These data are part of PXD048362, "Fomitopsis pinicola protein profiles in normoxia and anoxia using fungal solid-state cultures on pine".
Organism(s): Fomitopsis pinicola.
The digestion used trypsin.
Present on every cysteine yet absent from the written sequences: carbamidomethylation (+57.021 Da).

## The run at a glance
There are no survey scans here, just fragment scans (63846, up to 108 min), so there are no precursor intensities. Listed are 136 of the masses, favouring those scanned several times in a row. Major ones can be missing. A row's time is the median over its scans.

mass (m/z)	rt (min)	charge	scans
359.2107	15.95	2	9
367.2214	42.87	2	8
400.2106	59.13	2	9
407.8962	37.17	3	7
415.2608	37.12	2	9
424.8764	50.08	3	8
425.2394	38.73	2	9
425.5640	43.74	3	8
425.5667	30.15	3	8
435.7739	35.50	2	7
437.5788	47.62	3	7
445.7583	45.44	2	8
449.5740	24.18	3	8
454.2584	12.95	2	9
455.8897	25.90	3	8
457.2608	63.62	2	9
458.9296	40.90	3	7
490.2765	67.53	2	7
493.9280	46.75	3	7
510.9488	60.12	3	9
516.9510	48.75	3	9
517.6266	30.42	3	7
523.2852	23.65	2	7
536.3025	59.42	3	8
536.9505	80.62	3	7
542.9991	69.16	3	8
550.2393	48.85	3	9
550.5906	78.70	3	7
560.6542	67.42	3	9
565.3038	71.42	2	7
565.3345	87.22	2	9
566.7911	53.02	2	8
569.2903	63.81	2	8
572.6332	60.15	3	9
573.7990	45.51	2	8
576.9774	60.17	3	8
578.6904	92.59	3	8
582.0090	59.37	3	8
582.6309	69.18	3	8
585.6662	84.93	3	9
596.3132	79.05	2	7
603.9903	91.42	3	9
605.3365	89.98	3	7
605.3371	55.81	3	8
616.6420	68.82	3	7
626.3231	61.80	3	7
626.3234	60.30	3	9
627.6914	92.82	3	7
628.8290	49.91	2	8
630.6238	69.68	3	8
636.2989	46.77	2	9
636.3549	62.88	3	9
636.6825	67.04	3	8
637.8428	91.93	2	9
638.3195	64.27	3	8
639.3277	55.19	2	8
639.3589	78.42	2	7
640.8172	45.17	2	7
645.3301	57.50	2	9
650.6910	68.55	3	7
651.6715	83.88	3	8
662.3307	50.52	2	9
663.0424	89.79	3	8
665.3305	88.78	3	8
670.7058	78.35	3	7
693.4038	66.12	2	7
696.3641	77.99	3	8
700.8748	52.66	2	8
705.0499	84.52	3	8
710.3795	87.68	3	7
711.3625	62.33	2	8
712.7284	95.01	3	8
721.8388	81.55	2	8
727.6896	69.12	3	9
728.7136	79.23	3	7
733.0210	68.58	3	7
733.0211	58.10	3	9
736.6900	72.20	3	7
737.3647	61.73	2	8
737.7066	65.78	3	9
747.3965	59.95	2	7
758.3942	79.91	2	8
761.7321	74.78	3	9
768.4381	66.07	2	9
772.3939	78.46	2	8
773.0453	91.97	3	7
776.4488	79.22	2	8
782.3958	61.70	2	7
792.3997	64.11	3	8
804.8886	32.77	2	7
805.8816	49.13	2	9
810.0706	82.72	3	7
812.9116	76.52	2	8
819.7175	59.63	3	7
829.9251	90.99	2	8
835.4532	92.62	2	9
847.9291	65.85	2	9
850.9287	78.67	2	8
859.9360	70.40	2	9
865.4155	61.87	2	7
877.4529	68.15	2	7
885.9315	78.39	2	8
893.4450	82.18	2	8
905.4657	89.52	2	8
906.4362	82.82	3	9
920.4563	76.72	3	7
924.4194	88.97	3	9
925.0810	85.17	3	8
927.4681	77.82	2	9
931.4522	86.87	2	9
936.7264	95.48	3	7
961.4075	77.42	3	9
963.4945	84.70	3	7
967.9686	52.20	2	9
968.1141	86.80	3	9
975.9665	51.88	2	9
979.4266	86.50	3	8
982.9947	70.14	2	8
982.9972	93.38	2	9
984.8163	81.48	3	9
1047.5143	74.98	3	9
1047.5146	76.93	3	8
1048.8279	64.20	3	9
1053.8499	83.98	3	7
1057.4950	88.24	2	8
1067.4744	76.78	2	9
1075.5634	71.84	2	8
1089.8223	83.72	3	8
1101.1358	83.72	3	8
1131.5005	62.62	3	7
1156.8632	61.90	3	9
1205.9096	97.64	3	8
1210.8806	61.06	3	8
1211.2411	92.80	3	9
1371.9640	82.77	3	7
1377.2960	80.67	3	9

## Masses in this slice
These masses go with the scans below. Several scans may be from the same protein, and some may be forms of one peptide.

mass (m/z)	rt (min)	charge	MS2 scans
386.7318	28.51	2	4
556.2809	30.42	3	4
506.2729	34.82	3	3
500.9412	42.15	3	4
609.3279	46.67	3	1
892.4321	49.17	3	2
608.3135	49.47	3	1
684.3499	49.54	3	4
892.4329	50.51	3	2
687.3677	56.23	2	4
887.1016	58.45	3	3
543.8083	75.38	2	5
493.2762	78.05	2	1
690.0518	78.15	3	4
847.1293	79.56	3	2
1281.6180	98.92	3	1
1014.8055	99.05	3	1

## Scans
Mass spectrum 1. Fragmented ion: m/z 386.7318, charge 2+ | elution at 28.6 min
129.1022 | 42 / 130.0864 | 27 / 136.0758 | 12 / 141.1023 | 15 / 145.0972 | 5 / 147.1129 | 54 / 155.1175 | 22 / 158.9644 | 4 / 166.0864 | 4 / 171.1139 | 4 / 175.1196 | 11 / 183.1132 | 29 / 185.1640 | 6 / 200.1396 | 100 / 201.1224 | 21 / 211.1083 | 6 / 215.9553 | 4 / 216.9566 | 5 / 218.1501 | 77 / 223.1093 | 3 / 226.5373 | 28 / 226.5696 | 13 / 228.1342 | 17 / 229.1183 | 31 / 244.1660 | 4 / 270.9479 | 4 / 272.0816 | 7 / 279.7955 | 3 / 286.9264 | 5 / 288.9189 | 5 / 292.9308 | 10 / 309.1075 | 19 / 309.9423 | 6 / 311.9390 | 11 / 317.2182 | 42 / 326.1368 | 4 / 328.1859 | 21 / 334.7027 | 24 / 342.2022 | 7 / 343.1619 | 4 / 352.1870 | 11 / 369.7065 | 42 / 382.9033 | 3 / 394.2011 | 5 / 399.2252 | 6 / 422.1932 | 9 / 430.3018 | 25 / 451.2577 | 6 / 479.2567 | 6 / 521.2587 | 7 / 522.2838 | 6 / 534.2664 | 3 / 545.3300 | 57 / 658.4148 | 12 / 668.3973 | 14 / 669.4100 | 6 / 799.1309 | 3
Ions assigned: a2 = 200.14, y2 = 218.15, y5 = 545.33, y1 = 147.11, y3 = 317.22, y1-18 = 129.10, internal-LD = 229.12, y1-17 = 130.09, y4 = 430.30, y2-17 = 201.12, internal-DIV = 328.19, b2 = 228.13, y6 = 658.41, internal-LDI = 342.20, b2-17 = 211.11, internal-DIVA = 399.23, b3-17 = 326.14, b3 = 343.16, internal-VA = 171.11
Candidates, best first:
  NLDIVAK (confident)
Protein: malate synthase (FOMPIDRAFT_1021806, S8FTN2, Fomitopsis schrenkii)

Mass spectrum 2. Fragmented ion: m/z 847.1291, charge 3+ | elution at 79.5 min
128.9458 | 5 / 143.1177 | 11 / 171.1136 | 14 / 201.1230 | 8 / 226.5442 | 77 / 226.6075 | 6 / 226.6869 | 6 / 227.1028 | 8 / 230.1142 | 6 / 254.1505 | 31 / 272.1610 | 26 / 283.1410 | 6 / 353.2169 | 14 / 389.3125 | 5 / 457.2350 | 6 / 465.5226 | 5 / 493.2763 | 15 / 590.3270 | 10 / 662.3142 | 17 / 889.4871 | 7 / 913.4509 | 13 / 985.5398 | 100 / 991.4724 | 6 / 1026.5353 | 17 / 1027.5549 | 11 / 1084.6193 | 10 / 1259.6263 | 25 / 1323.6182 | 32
Ions assigned: y10 = 985.54, internal-VPG = 254.15, b10 = 1026.54, y10^2 = 493.28, b9 = 913.45, y6 = 590.33, y11 = 1084.62, internal-PGQ = 283.14, b9^2 = 457.24
Candidates, best first:
  EDVKIAAADLLSTQVPGQITSAGVR (possible)
Protein: malate synthase (FOMPIDRAFT_1021806, S8FTN2, Fomitopsis schrenkii), if the peptide is right

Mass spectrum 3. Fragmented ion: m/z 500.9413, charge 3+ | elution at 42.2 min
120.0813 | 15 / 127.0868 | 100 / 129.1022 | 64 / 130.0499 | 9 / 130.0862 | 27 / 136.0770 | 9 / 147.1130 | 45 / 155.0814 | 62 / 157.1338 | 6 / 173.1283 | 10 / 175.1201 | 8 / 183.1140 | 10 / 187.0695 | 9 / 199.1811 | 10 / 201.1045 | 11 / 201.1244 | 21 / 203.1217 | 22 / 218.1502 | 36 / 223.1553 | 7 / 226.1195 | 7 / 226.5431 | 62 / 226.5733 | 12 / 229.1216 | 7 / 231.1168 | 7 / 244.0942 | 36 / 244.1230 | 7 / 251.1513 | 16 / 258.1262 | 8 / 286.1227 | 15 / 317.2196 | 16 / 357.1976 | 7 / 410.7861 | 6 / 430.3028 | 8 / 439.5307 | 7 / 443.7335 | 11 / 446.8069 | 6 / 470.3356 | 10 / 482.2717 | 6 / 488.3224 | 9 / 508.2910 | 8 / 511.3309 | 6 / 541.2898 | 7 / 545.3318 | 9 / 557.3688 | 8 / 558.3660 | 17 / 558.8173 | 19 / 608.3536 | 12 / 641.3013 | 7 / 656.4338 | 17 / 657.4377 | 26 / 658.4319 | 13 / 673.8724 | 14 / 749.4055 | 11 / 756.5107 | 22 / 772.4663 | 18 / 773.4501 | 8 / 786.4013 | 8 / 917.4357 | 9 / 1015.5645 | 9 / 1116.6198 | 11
Against scan 1, the neutral mass is about 728.35 Da heavier. Recurring here: scan 1's y1, y2, y3, y4 and y5.
Ions assigned: a2 = 127.09, y1-18 = 129.10, b2 = 155.08, y1 = 147.11, y2 = 218.15, y1-17 = 130.09, internal-MV-28 = 203.12, y2-17 = 201.12, y10^2 = 558.82, y7 = 772.47, y3 = 317.22, b3 = 286.12, y12^2 = 673.87, y11^2 = 608.35, y10 = 1116.62, y5 = 545.33, y9 = 1015.56, y9^2 = 508.29, a3 = 258.13, y4 = 430.30, internal-MV = 231.12
Candidates, best first:
  GPMVTDKNLDIVAK (probable)
  GPMVSEKNLDIVAK (unlikely)
More than one sequence is compatible with the scan.
Protein: malate synthase (FOMPIDRAFT_1021806, S8FTN2, Fomitopsis schrenkii)
Probably mixed in: GGEVVSPLIK (2+, m/z 499.80): b3 = 244.09, y4 = 470.34, y5 = 557.37, y6 = 656.43

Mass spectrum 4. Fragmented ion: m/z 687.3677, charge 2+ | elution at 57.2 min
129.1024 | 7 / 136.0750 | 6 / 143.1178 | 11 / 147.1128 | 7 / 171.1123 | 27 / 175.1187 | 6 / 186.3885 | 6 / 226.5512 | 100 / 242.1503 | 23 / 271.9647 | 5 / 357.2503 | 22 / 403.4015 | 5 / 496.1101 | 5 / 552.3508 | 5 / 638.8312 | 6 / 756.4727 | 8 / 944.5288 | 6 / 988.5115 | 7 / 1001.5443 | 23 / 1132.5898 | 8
Ions assigned: b2 = 171.11, y10 = 1001.54, b3 = 242.15, y3 = 357.25, a2 = 143.12, y7 = 756.47, y11 = 1132.59, y1 = 147.11, y1-18 = 129.10, y9 = 944.53
Candidates, best first:
  VAAMGGMSAQIPIK (confident)
Protein: malate synthase (FOMPIDRAFT_1021806, S8FTN2, Fomitopsis schrenkii)

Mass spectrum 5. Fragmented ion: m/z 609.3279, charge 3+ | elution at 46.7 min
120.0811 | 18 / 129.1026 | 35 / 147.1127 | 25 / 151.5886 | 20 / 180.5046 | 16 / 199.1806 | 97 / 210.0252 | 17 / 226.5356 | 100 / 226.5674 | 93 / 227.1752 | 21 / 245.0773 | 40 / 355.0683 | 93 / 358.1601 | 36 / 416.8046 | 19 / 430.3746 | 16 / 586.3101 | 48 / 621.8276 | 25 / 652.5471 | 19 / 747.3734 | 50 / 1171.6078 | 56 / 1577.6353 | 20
Ions assigned: a2 = 199.18, y11 = 1171.61, y7 = 747.37, y11^2 = 586.31, internal-IDE = 358.16, y1-18 = 129.10, y12^2 = 621.83, y1 = 147.11, b2 = 227.18
Candidates, best first:
  LIDELAPAQKGPMVTDK (probable)
Protein: malate synthase (FOMPIDRAFT_1021806, S8FTN2, Fomitopsis schrenkii)

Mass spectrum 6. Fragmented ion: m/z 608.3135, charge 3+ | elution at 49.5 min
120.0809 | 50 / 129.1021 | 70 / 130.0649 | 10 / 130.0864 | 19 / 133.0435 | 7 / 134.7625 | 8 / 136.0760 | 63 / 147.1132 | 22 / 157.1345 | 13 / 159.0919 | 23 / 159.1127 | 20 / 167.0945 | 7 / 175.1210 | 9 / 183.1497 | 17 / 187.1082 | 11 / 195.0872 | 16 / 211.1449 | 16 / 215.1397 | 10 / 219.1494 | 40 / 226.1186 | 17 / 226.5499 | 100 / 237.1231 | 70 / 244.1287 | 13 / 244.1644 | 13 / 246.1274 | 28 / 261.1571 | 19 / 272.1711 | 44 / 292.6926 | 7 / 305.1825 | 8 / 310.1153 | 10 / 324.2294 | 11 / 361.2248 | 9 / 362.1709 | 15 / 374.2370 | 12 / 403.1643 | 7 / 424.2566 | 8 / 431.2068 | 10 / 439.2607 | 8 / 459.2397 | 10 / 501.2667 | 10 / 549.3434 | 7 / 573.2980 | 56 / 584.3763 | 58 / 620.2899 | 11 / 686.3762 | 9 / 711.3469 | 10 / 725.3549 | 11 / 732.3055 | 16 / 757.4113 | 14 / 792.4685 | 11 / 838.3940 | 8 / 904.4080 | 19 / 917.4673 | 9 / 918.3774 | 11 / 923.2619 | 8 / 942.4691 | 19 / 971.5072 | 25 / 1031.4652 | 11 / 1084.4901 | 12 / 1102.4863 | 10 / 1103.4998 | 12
Ions assigned: a2 = 237.12, y1-18 = 129.10, imm(Y) = 136.08, y5 = 584.38, imm(W) = 159.09, y1 = 147.11, y2 = 261.16, y1-17 = 130.09, b7 = 732.31, y2-17 = 244.13, y4^2 = 244.16, y3 = 374.24, b10-18 = 1084.49, b13^2 = 725.35, y7 = 792.47, b9 = 1031.47, b11^2 = 620.29, internal-PLI = 324.23, b8 = 918.38, y13^3 = 501.27, b10 = 1102.49, internal-GHD = 310.12, y6^2 = 361.22, y5^2 = 292.69
Candidates, best first:
  TYGHDGTWIAHPLINK (confident)
Protein: malate synthase (FOMPIDRAFT_1021806, S8FTN2, Fomitopsis schrenkii)

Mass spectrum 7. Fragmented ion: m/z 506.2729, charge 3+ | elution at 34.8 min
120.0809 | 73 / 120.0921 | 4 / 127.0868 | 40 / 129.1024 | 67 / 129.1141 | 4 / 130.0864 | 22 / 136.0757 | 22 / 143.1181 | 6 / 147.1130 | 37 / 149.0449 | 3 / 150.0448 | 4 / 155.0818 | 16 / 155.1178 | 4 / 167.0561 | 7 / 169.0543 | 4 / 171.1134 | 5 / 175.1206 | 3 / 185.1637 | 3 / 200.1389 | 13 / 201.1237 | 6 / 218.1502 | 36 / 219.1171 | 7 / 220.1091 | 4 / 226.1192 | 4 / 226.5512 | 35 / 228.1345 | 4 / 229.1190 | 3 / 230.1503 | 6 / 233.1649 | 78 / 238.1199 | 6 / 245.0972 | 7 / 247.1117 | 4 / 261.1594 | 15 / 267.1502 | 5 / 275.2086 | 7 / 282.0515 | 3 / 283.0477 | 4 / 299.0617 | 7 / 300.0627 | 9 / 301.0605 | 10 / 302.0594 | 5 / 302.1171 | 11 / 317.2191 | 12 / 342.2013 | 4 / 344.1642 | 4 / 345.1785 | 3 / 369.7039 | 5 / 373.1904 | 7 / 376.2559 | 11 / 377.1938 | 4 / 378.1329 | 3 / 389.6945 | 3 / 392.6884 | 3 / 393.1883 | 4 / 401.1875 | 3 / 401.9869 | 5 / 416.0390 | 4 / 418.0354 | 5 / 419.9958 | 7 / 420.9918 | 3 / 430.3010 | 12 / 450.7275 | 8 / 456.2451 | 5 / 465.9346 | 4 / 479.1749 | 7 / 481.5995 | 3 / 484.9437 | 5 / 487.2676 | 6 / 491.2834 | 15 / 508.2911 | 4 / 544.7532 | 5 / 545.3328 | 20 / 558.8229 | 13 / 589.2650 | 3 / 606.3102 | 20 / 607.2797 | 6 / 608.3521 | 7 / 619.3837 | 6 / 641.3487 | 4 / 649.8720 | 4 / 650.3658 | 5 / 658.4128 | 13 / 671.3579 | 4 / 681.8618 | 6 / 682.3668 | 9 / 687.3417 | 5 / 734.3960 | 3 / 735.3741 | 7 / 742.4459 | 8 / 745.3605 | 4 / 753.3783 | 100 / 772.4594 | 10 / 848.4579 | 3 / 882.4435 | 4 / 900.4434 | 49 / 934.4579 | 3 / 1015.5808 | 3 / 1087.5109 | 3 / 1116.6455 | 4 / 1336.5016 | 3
Compared with scan 3, the neutral mass is about 15.99 Da heavier. Recurring here: scan 3's y3, y4, y5, y7, y9, y9^2, y10^2 and y11^2. Shifted by that mass, divided by the ion's charge: that scan's b3 to 302.12, y12^2 to 681.86.
Ions assigned: y1-18 = 129.10, a2 = 127.09, y1 = 147.11, y2 = 218.15, y1-17 = 130.09, y5 = 545.33, b2 = 155.08, y2-18 = 200.14, y6 = 658.41, y10^2 = 558.82, y3 = 317.22, y4 = 430.30, b3 = 302.12, y7 = 772.46, y12^2 13C = 682.37, y11^2 = 608.35, a4 = 373.19, y2-17 = 201.12, y12^2 = 681.86, y13^3 = 487.27, b3-64 = 238.12, prec-64^3 = 484.94, internal-NLDI = 456.25, y10 = 1116.65, y9^2 = 508.29, y12-64^2 = 649.87, b7 = 745.36, internal-LDI = 342.20, internal-PM[+15.9949]V = 344.16, b10 = 1087.51, b4 = 401.19, internal-TDK = 345.18, y9 = 1015.58
Candidates, best first:
  GPM[+15.9949]VTDKNLDIVAK (confident)
Protein: malate synthase (FOMPIDRAFT_1021806, S8FTN2, Fomitopsis schrenkii)
Probably mixed in: LFFDDTKK (2+, m/z 507.27): b2 = 261.16, y2 = 275.21, y3 = 376.26, y4 = 491.28, y5 = 606.31, y6 = 753.38, y7 = 900.44

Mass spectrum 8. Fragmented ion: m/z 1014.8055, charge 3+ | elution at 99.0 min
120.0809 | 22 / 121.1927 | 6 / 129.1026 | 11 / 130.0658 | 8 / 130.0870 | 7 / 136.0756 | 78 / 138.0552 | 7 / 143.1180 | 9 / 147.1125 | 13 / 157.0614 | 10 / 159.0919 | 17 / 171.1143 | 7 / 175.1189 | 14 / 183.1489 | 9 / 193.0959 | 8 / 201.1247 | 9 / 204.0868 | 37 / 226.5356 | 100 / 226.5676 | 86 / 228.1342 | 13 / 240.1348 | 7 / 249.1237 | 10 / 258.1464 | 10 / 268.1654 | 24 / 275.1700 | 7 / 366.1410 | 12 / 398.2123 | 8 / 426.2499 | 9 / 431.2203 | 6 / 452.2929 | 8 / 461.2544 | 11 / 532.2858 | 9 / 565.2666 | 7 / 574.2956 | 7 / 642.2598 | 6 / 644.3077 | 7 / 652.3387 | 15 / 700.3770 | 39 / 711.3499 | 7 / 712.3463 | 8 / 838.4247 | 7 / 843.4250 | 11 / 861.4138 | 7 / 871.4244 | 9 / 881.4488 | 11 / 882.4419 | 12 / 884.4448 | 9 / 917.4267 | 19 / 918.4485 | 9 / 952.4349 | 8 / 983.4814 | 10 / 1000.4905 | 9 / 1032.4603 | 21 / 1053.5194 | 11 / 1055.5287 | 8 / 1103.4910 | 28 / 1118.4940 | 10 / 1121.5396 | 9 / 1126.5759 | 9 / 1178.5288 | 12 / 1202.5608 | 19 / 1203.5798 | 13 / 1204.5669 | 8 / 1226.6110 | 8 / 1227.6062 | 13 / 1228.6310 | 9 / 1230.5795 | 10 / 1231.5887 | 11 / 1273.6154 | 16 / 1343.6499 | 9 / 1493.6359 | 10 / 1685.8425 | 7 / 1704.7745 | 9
Ions assigned: imm(Y) = 136.08, y6 = 700.38, y10 = 1103.49, imm(F) = 120.08, y9 = 1032.46, y11 = 1202.56, y8 = 917.43, imm(W) = 159.09, y12 = 1273.62, y1 = 147.11, y3 = 461.25, y1-18 = 129.10, b13 = 1493.64, y2-17 = 258.15, y4 = 532.29, y2 = 275.17, internal-PAA = 240.13, y1-17 = 130.09
Candidates, best first:
  EWPSEFLTSDLMGYLAVADGCPAAWQK (probable)
Protein: malate synthase (FOMPIDRAFT_1021806, S8FTN2, Fomitopsis schrenkii)

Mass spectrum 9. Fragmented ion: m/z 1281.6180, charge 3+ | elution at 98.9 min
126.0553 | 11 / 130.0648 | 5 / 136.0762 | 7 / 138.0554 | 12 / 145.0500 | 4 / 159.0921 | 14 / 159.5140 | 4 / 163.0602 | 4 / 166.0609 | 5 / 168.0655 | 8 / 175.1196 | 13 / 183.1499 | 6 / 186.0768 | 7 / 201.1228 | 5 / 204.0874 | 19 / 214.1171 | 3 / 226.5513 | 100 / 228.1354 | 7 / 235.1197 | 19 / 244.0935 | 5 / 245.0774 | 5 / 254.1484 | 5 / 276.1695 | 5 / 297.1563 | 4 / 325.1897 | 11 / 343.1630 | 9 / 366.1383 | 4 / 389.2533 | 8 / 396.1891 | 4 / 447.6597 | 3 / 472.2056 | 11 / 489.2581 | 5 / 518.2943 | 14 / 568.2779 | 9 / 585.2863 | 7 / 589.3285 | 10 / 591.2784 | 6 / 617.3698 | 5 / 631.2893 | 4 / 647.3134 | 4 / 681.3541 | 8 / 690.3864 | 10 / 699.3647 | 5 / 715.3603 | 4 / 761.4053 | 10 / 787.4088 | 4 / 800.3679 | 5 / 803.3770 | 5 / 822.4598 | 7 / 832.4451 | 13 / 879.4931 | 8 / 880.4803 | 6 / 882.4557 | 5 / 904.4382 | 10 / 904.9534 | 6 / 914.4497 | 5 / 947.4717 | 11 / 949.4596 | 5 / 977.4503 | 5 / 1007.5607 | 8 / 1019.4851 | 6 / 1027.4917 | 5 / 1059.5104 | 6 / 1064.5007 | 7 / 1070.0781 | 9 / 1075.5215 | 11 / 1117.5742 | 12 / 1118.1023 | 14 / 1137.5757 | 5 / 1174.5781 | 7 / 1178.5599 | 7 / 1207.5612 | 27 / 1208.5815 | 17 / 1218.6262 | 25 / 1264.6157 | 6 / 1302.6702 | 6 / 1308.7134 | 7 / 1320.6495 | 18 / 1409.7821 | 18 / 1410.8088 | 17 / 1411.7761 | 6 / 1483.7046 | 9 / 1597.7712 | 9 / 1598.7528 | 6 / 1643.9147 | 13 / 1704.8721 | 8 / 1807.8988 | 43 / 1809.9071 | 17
Ions assigned: y16 = 1807.90, y11 = 1207.56, y12 = 1320.65, imm(W) = 159.09, y4 = 518.29, y1 = 175.12, y8 = 832.45, y9 = 947.47, internal-PLN = 325.19, y6 = 690.39, y16^2 = 904.44, y7 = 761.41, y5 = 589.33, b3 = 343.16, y13 = 1483.70, b6-18 = 568.28, y14 = 1597.77, y3 = 389.25, b7-18 = 681.35, imm(Y) = 136.08, internal-LGG = 228.14, b12 = 1178.56, b10-17 = 1019.49, y10-17 = 1059.51, b9 = 949.46, b7 = 699.36, y2 = 276.17, b2 = 244.09, b4-18 = 396.19
Candidates, best first:
  ENVATALSYSAAWLGGNGCIPLNYLMEDAATAEITR (confident)
Protein: malate synthase (FOMPIDRAFT_1021806, S8FTN2, Fomitopsis schrenkii)

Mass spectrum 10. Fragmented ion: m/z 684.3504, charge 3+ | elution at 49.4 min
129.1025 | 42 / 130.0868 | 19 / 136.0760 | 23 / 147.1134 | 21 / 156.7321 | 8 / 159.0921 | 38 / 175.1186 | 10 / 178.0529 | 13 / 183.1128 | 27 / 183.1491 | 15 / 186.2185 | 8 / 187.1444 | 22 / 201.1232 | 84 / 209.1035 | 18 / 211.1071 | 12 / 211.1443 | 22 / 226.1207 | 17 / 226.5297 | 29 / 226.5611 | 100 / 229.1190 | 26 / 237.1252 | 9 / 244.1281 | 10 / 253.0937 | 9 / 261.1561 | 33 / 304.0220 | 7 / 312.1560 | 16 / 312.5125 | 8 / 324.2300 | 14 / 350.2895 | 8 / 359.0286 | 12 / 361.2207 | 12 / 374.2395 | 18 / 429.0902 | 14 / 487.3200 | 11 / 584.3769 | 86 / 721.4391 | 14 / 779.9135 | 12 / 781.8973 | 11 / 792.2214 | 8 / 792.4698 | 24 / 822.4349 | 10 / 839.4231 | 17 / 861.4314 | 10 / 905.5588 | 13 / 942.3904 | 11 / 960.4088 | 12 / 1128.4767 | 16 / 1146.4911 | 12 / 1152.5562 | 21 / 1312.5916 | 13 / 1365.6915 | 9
Against scan 6, the neutral mass is about 228.11 Da heavier. Shared peaks include that scan's y1, y2, y3, y5, y6^2 and y7. Shifted by that mass: scan 6's b7 to 960.41 (b9 here), b8 to 1146.49 (b10 here).
Ions assigned: y5 = 584.38, a2 = 201.12, y1-18 = 129.10, imm(W) = 159.09, y2 = 261.16, b2 = 229.12, y7 = 792.47, imm(Y) = 136.08, internal-PL = 211.14, y1 = 147.11, y1-17 = 130.09, internal-AH = 209.10, y3 = 374.24, b3-18 = 312.16, b10-18 = 1128.48, internal-PL-28 = 183.15, y6 = 721.44, internal-PLI = 324.23, y8 = 905.56, b12-18 = 1312.59, b10 = 1146.49, y6^2 = 361.22, b9 = 960.41, y14^2 = 779.91, b2-18 = 211.11, y4 = 487.32, b9-18 = 942.39, y2-17 = 244.13, y15^2 = 861.43, internal-HD = 253.09
Candidates, best first:
  EVTYGHDGTWIAHPLINK (confident)
Protein: malate synthase (FOMPIDRAFT_1021806, S8FTN2, Fomitopsis schrenkii)

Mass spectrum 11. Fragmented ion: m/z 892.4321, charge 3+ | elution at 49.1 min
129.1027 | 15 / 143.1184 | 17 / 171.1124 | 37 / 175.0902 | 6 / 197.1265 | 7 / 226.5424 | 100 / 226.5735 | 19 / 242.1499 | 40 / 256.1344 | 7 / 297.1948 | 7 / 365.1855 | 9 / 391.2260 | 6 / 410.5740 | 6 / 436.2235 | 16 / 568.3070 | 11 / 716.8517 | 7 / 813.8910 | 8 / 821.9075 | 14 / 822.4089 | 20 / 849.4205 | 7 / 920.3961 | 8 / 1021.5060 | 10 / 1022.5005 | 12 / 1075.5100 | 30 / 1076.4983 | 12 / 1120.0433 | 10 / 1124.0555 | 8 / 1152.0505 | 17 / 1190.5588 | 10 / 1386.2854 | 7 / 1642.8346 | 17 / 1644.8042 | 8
Ions assigned: no ion series assigned
Candidates, best first: no peptide assigned

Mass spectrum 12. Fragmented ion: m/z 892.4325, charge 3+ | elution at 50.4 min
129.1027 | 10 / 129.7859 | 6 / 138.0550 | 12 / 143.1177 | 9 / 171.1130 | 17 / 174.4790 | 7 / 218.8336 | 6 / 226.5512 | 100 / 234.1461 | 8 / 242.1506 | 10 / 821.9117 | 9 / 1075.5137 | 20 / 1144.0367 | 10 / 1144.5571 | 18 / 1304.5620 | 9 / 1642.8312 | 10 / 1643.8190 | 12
Ions assigned: no ion series assigned
Candidates, best first: unassigned

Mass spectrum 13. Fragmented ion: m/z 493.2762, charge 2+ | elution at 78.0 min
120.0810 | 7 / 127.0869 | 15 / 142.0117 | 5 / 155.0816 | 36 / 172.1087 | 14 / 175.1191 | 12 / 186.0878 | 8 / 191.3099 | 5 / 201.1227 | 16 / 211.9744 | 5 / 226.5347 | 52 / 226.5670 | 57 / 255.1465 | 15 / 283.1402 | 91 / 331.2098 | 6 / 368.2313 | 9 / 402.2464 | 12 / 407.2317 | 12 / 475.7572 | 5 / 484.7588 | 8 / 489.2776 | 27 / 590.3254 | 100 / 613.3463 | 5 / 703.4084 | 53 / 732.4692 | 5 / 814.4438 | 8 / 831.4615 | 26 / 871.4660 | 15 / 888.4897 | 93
Ions assigned: y6 = 590.33, y9 = 888.49, b3 = 283.14, y7 = 703.41, b2 = 155.08, y5 = 489.28, y8 = 831.46, a3 = 255.15, y9-17 = 871.47, a2 = 127.09, y1 = 175.12, y4 = 402.25, y8-18^2 = 407.23, internal-GQ = 186.09, prec-17^2 = 484.76, y8-17 = 814.44, y3 = 331.21
Candidates, best first:
  PGQITSAGVR (confident)
Protein: malate synthase (FOMPIDRAFT_1021806, S8FTN2, Fomitopsis schrenkii)

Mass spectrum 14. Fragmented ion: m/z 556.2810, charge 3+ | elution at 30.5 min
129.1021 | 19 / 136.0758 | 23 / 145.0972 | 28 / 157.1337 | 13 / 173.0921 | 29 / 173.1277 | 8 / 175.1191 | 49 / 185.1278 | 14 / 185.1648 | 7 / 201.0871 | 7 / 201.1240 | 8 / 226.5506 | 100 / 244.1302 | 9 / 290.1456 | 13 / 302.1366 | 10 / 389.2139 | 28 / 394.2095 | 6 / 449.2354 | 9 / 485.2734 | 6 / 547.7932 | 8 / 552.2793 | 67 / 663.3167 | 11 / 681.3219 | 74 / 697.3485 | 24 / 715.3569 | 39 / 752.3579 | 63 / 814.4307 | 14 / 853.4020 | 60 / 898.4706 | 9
Ions assigned: y5 = 681.32, y4 = 552.28, y6 = 752.36, y7 = 853.40, y1 = 175.12, b7 = 715.36, internal-TA = 173.09, internal-TA-28 = 145.10, y3 = 389.21, b7-18 = 697.35, imm(Y) = 136.08, b8 = 814.43, b2 = 185.13, y2 = 290.15, a2 = 157.13, y5-18 = 663.32, internal-TAE = 302.14, b9-18^2 = 449.24, internal-DK = 244.13, internal-TV-28 = 173.13, internal-TV = 201.12, internal-AE = 201.09, b5 = 485.27
Candidates, best first:
  LADKGETVTAEYVDR (confident)
Protein: malate synthase (FOMPIDRAFT_1021806, S8FTN2, Fomitopsis schrenkii)

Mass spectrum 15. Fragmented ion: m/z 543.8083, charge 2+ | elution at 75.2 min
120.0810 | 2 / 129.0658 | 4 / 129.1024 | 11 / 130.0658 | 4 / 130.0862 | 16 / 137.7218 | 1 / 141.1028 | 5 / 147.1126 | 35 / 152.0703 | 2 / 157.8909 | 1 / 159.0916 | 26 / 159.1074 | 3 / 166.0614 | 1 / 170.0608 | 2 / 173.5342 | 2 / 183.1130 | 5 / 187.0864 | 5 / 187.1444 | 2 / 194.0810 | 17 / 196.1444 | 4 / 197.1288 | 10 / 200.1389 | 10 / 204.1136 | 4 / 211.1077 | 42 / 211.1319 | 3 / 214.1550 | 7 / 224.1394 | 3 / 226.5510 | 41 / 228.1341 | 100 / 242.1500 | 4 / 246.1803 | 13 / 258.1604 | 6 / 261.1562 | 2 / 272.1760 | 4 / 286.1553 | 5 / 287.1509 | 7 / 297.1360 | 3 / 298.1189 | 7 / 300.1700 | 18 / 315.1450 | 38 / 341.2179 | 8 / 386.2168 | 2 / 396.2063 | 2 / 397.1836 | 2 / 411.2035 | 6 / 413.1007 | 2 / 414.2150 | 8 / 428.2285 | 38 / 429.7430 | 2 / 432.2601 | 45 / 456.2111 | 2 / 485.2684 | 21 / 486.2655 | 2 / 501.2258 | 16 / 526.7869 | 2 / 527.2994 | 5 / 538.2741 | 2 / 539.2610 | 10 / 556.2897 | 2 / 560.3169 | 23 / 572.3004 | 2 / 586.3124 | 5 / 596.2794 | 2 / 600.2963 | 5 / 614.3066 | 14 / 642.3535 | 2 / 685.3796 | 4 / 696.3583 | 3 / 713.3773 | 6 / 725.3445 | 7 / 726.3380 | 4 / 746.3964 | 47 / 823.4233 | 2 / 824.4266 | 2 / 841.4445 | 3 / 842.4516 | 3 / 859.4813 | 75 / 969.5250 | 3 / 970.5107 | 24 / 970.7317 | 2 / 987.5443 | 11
Ions assigned: b2 = 228.13, y6 = 859.48, y5 = 746.40, y3 = 432.26, b2-17 = 211.11, internal-WQ = 315.15, internal-QLW = 428.23, y1 = 147.11, imm(W) = 159.09, y7-17 = 970.51, y4 = 560.32, internal-LW = 300.17, y1-17 = 130.09, internal-WQW = 501.23, internal-LWQW = 614.31, y2 = 246.18, y1-18 = 129.10, y7 = 987.54, a2 = 200.14, internal-QWV = 414.22, b3 = 341.22, internal-WQ-28 = 287.15, internal-QL-28 = 214.16, internal-WV-28 = 258.16, internal-WQWV = 600.30, internal-WV = 286.16, b4 = 527.30, internal-QL = 242.15, internal-LW-28 = 272.18, y6-17 = 842.45, b6-18 = 823.42, internal-QLWQ = 556.29
Candidates, best first:
  VQLWQWVK (confident)
Protein: malate synthase (FOMPIDRAFT_1021806, S8FTN2, Fomitopsis schrenkii)

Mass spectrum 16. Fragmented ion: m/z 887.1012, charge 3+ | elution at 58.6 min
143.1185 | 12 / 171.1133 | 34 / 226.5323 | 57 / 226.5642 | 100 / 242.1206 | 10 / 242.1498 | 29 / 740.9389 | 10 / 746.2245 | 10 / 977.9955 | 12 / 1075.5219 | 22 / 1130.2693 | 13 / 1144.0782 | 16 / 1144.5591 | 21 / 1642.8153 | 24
Ions assigned: no ion series assigned
Candidates, best first: unidentified

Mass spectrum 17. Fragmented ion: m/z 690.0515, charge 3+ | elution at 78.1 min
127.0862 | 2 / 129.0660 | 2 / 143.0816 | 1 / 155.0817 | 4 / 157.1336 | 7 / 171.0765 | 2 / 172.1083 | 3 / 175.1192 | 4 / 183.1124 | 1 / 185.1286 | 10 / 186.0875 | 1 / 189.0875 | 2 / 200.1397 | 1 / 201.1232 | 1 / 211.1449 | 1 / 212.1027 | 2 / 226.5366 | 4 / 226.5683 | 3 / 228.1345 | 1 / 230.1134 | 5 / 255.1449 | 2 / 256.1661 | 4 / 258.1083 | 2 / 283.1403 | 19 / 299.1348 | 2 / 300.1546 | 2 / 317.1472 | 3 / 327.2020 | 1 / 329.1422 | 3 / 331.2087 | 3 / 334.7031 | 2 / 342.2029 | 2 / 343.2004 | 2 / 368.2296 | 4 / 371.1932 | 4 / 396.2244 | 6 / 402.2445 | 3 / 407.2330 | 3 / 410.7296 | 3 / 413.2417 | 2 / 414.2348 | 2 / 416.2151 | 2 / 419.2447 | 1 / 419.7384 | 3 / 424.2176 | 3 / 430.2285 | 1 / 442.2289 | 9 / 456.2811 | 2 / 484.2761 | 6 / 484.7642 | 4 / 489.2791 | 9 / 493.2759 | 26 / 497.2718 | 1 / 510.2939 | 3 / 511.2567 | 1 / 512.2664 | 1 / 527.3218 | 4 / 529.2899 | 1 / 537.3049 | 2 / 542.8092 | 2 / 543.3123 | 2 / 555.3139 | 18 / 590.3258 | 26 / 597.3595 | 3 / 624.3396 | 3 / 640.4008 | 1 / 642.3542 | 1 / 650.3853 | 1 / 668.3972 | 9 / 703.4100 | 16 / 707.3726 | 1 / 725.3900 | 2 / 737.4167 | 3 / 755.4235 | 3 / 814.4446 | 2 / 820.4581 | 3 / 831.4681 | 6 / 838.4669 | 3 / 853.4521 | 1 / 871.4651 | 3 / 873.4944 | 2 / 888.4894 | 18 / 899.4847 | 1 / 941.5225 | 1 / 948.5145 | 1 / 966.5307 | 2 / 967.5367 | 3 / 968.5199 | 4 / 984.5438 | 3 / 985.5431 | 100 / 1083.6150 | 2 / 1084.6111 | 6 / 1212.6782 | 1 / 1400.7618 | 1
Compared with scan 13, the neutral mass is about 1082.59 Da heavier. The peaks in common include that scan's y1, y3, y4, y5, y6, y7, y8 and y9.
Ions assigned: y10 = 985.54, y10^2 = 493.28, y6 = 590.33, internal-PGQ = 283.14, y9 = 888.49, b6 = 555.31, y7 = 703.41, b2 = 185.13, y5 = 489.28, b5 = 442.23, b7 = 668.40, a2 = 157.13, internal-PGQI = 396.22, y11 = 1084.61, y8 = 831.47, internal-TQ = 230.11, y1 = 175.12, internal-PG = 155.08, a6 = 527.32, y10-17 = 968.52, internal-AADL = 371.19, b3 = 256.17, y10-17^2 = 484.76, internal-STQ = 317.15, y3 = 331.21, b8-18 = 737.42, y4 = 402.24, b5-18 = 424.22, b10 = 984.54, y8-18^2 = 407.23, b9-18 = 838.47, y10-18 = 967.54, b8 = 755.42, b10-18 = 966.53, internal-STQ-18 = 299.13, internal-STQV = 416.22, a5 = 414.23, b6-18 = 537.30, b11 = 1083.62, internal-AAD = 258.11, internal-ST = 189.09, internal-ADLL = 413.24, y8-17 = 814.44, internal-TQ-18 = 212.10, y7-18^2 = 343.20, y11^2 13C = 543.31, internal-ADL = 300.15, internal-DLL = 342.20, internal-ST-18 = 171.08, internal-AG = 129.07, y11^2 = 542.81, internal-PG-28 = 127.09, internal-AA = 143.08, a7 = 640.40, internal-QV-28 = 200.14, internal-LS-18 = 183.11, b7-18 = 650.39, internal-LSTQ = 430.23, y12 = 1212.68, internal-PGQIT = 497.27, internal-GQ = 186.09, internal-LS = 201.12, internal-QV = 228.13, y14 = 1400.76, b4 = 327.20
Candidates, best first:
  IAAADLLSTQVPGQITSAGVR (confident)
Protein: malate synthase (FOMPIDRAFT_1021806, S8FTN2, Fomitopsis schrenkii)

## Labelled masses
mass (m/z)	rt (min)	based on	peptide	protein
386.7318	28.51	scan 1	NLDIVAK	malate synthase (S8FTN2)
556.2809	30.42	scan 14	LADKGETVTAEYVDR	malate synthase (S8FTN2)
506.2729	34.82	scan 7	GPM[+15.9949]VTDKNLDIVAK	malate synthase (S8FTN2)
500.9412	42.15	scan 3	GPMVTDKNLDIVAK	malate synthase (S8FTN2)
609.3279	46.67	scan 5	LIDELAPAQKGPMVTDK	malate synthase (S8FTN2)
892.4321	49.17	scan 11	unknown	-
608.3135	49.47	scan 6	TYGHDGTWIAHPLINK	malate synthase (S8FTN2)
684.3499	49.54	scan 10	EVTYGHDGTWIAHPLINK	malate synthase (S8FTN2)
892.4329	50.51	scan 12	unknown	-
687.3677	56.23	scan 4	VAAMGGMSAQIPIK	malate synthase (S8FTN2)
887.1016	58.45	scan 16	unknown	-
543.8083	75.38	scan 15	VQLWQWVK	malate synthase (S8FTN2)
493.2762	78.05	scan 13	PGQITSAGVR	malate synthase (S8FTN2)
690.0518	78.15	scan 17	IAAADLLSTQVPGQITSAGVR	malate synthase (S8FTN2)
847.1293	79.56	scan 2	EDVKIAAADLLSTQVPGQITSAGVR (uncertain)	malate synthase (S8FTN2), if the peptide is right
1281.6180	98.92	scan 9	ENVATALSYSAAWLGGNGCIPLNYLMEDAATAEITR	malate synthase (S8FTN2)
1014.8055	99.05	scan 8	EWPSEFLTSDLMGYLAVADGCPAAWQK	malate synthase (S8FTN2)

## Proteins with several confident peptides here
- Scans 1, 3, 4, 5, 6, 7, 8, 9, 10, 13, 14, 15 and 17: 12 peptides of malate synthase (FOMPIDRAFT_1021806, S8FTN2, Fomitopsis schrenkii). These scans cover residues 319-332, 352-369, 394-458, 463-501 and 510-536 of its 539 residues. Scan 2 may belong here too.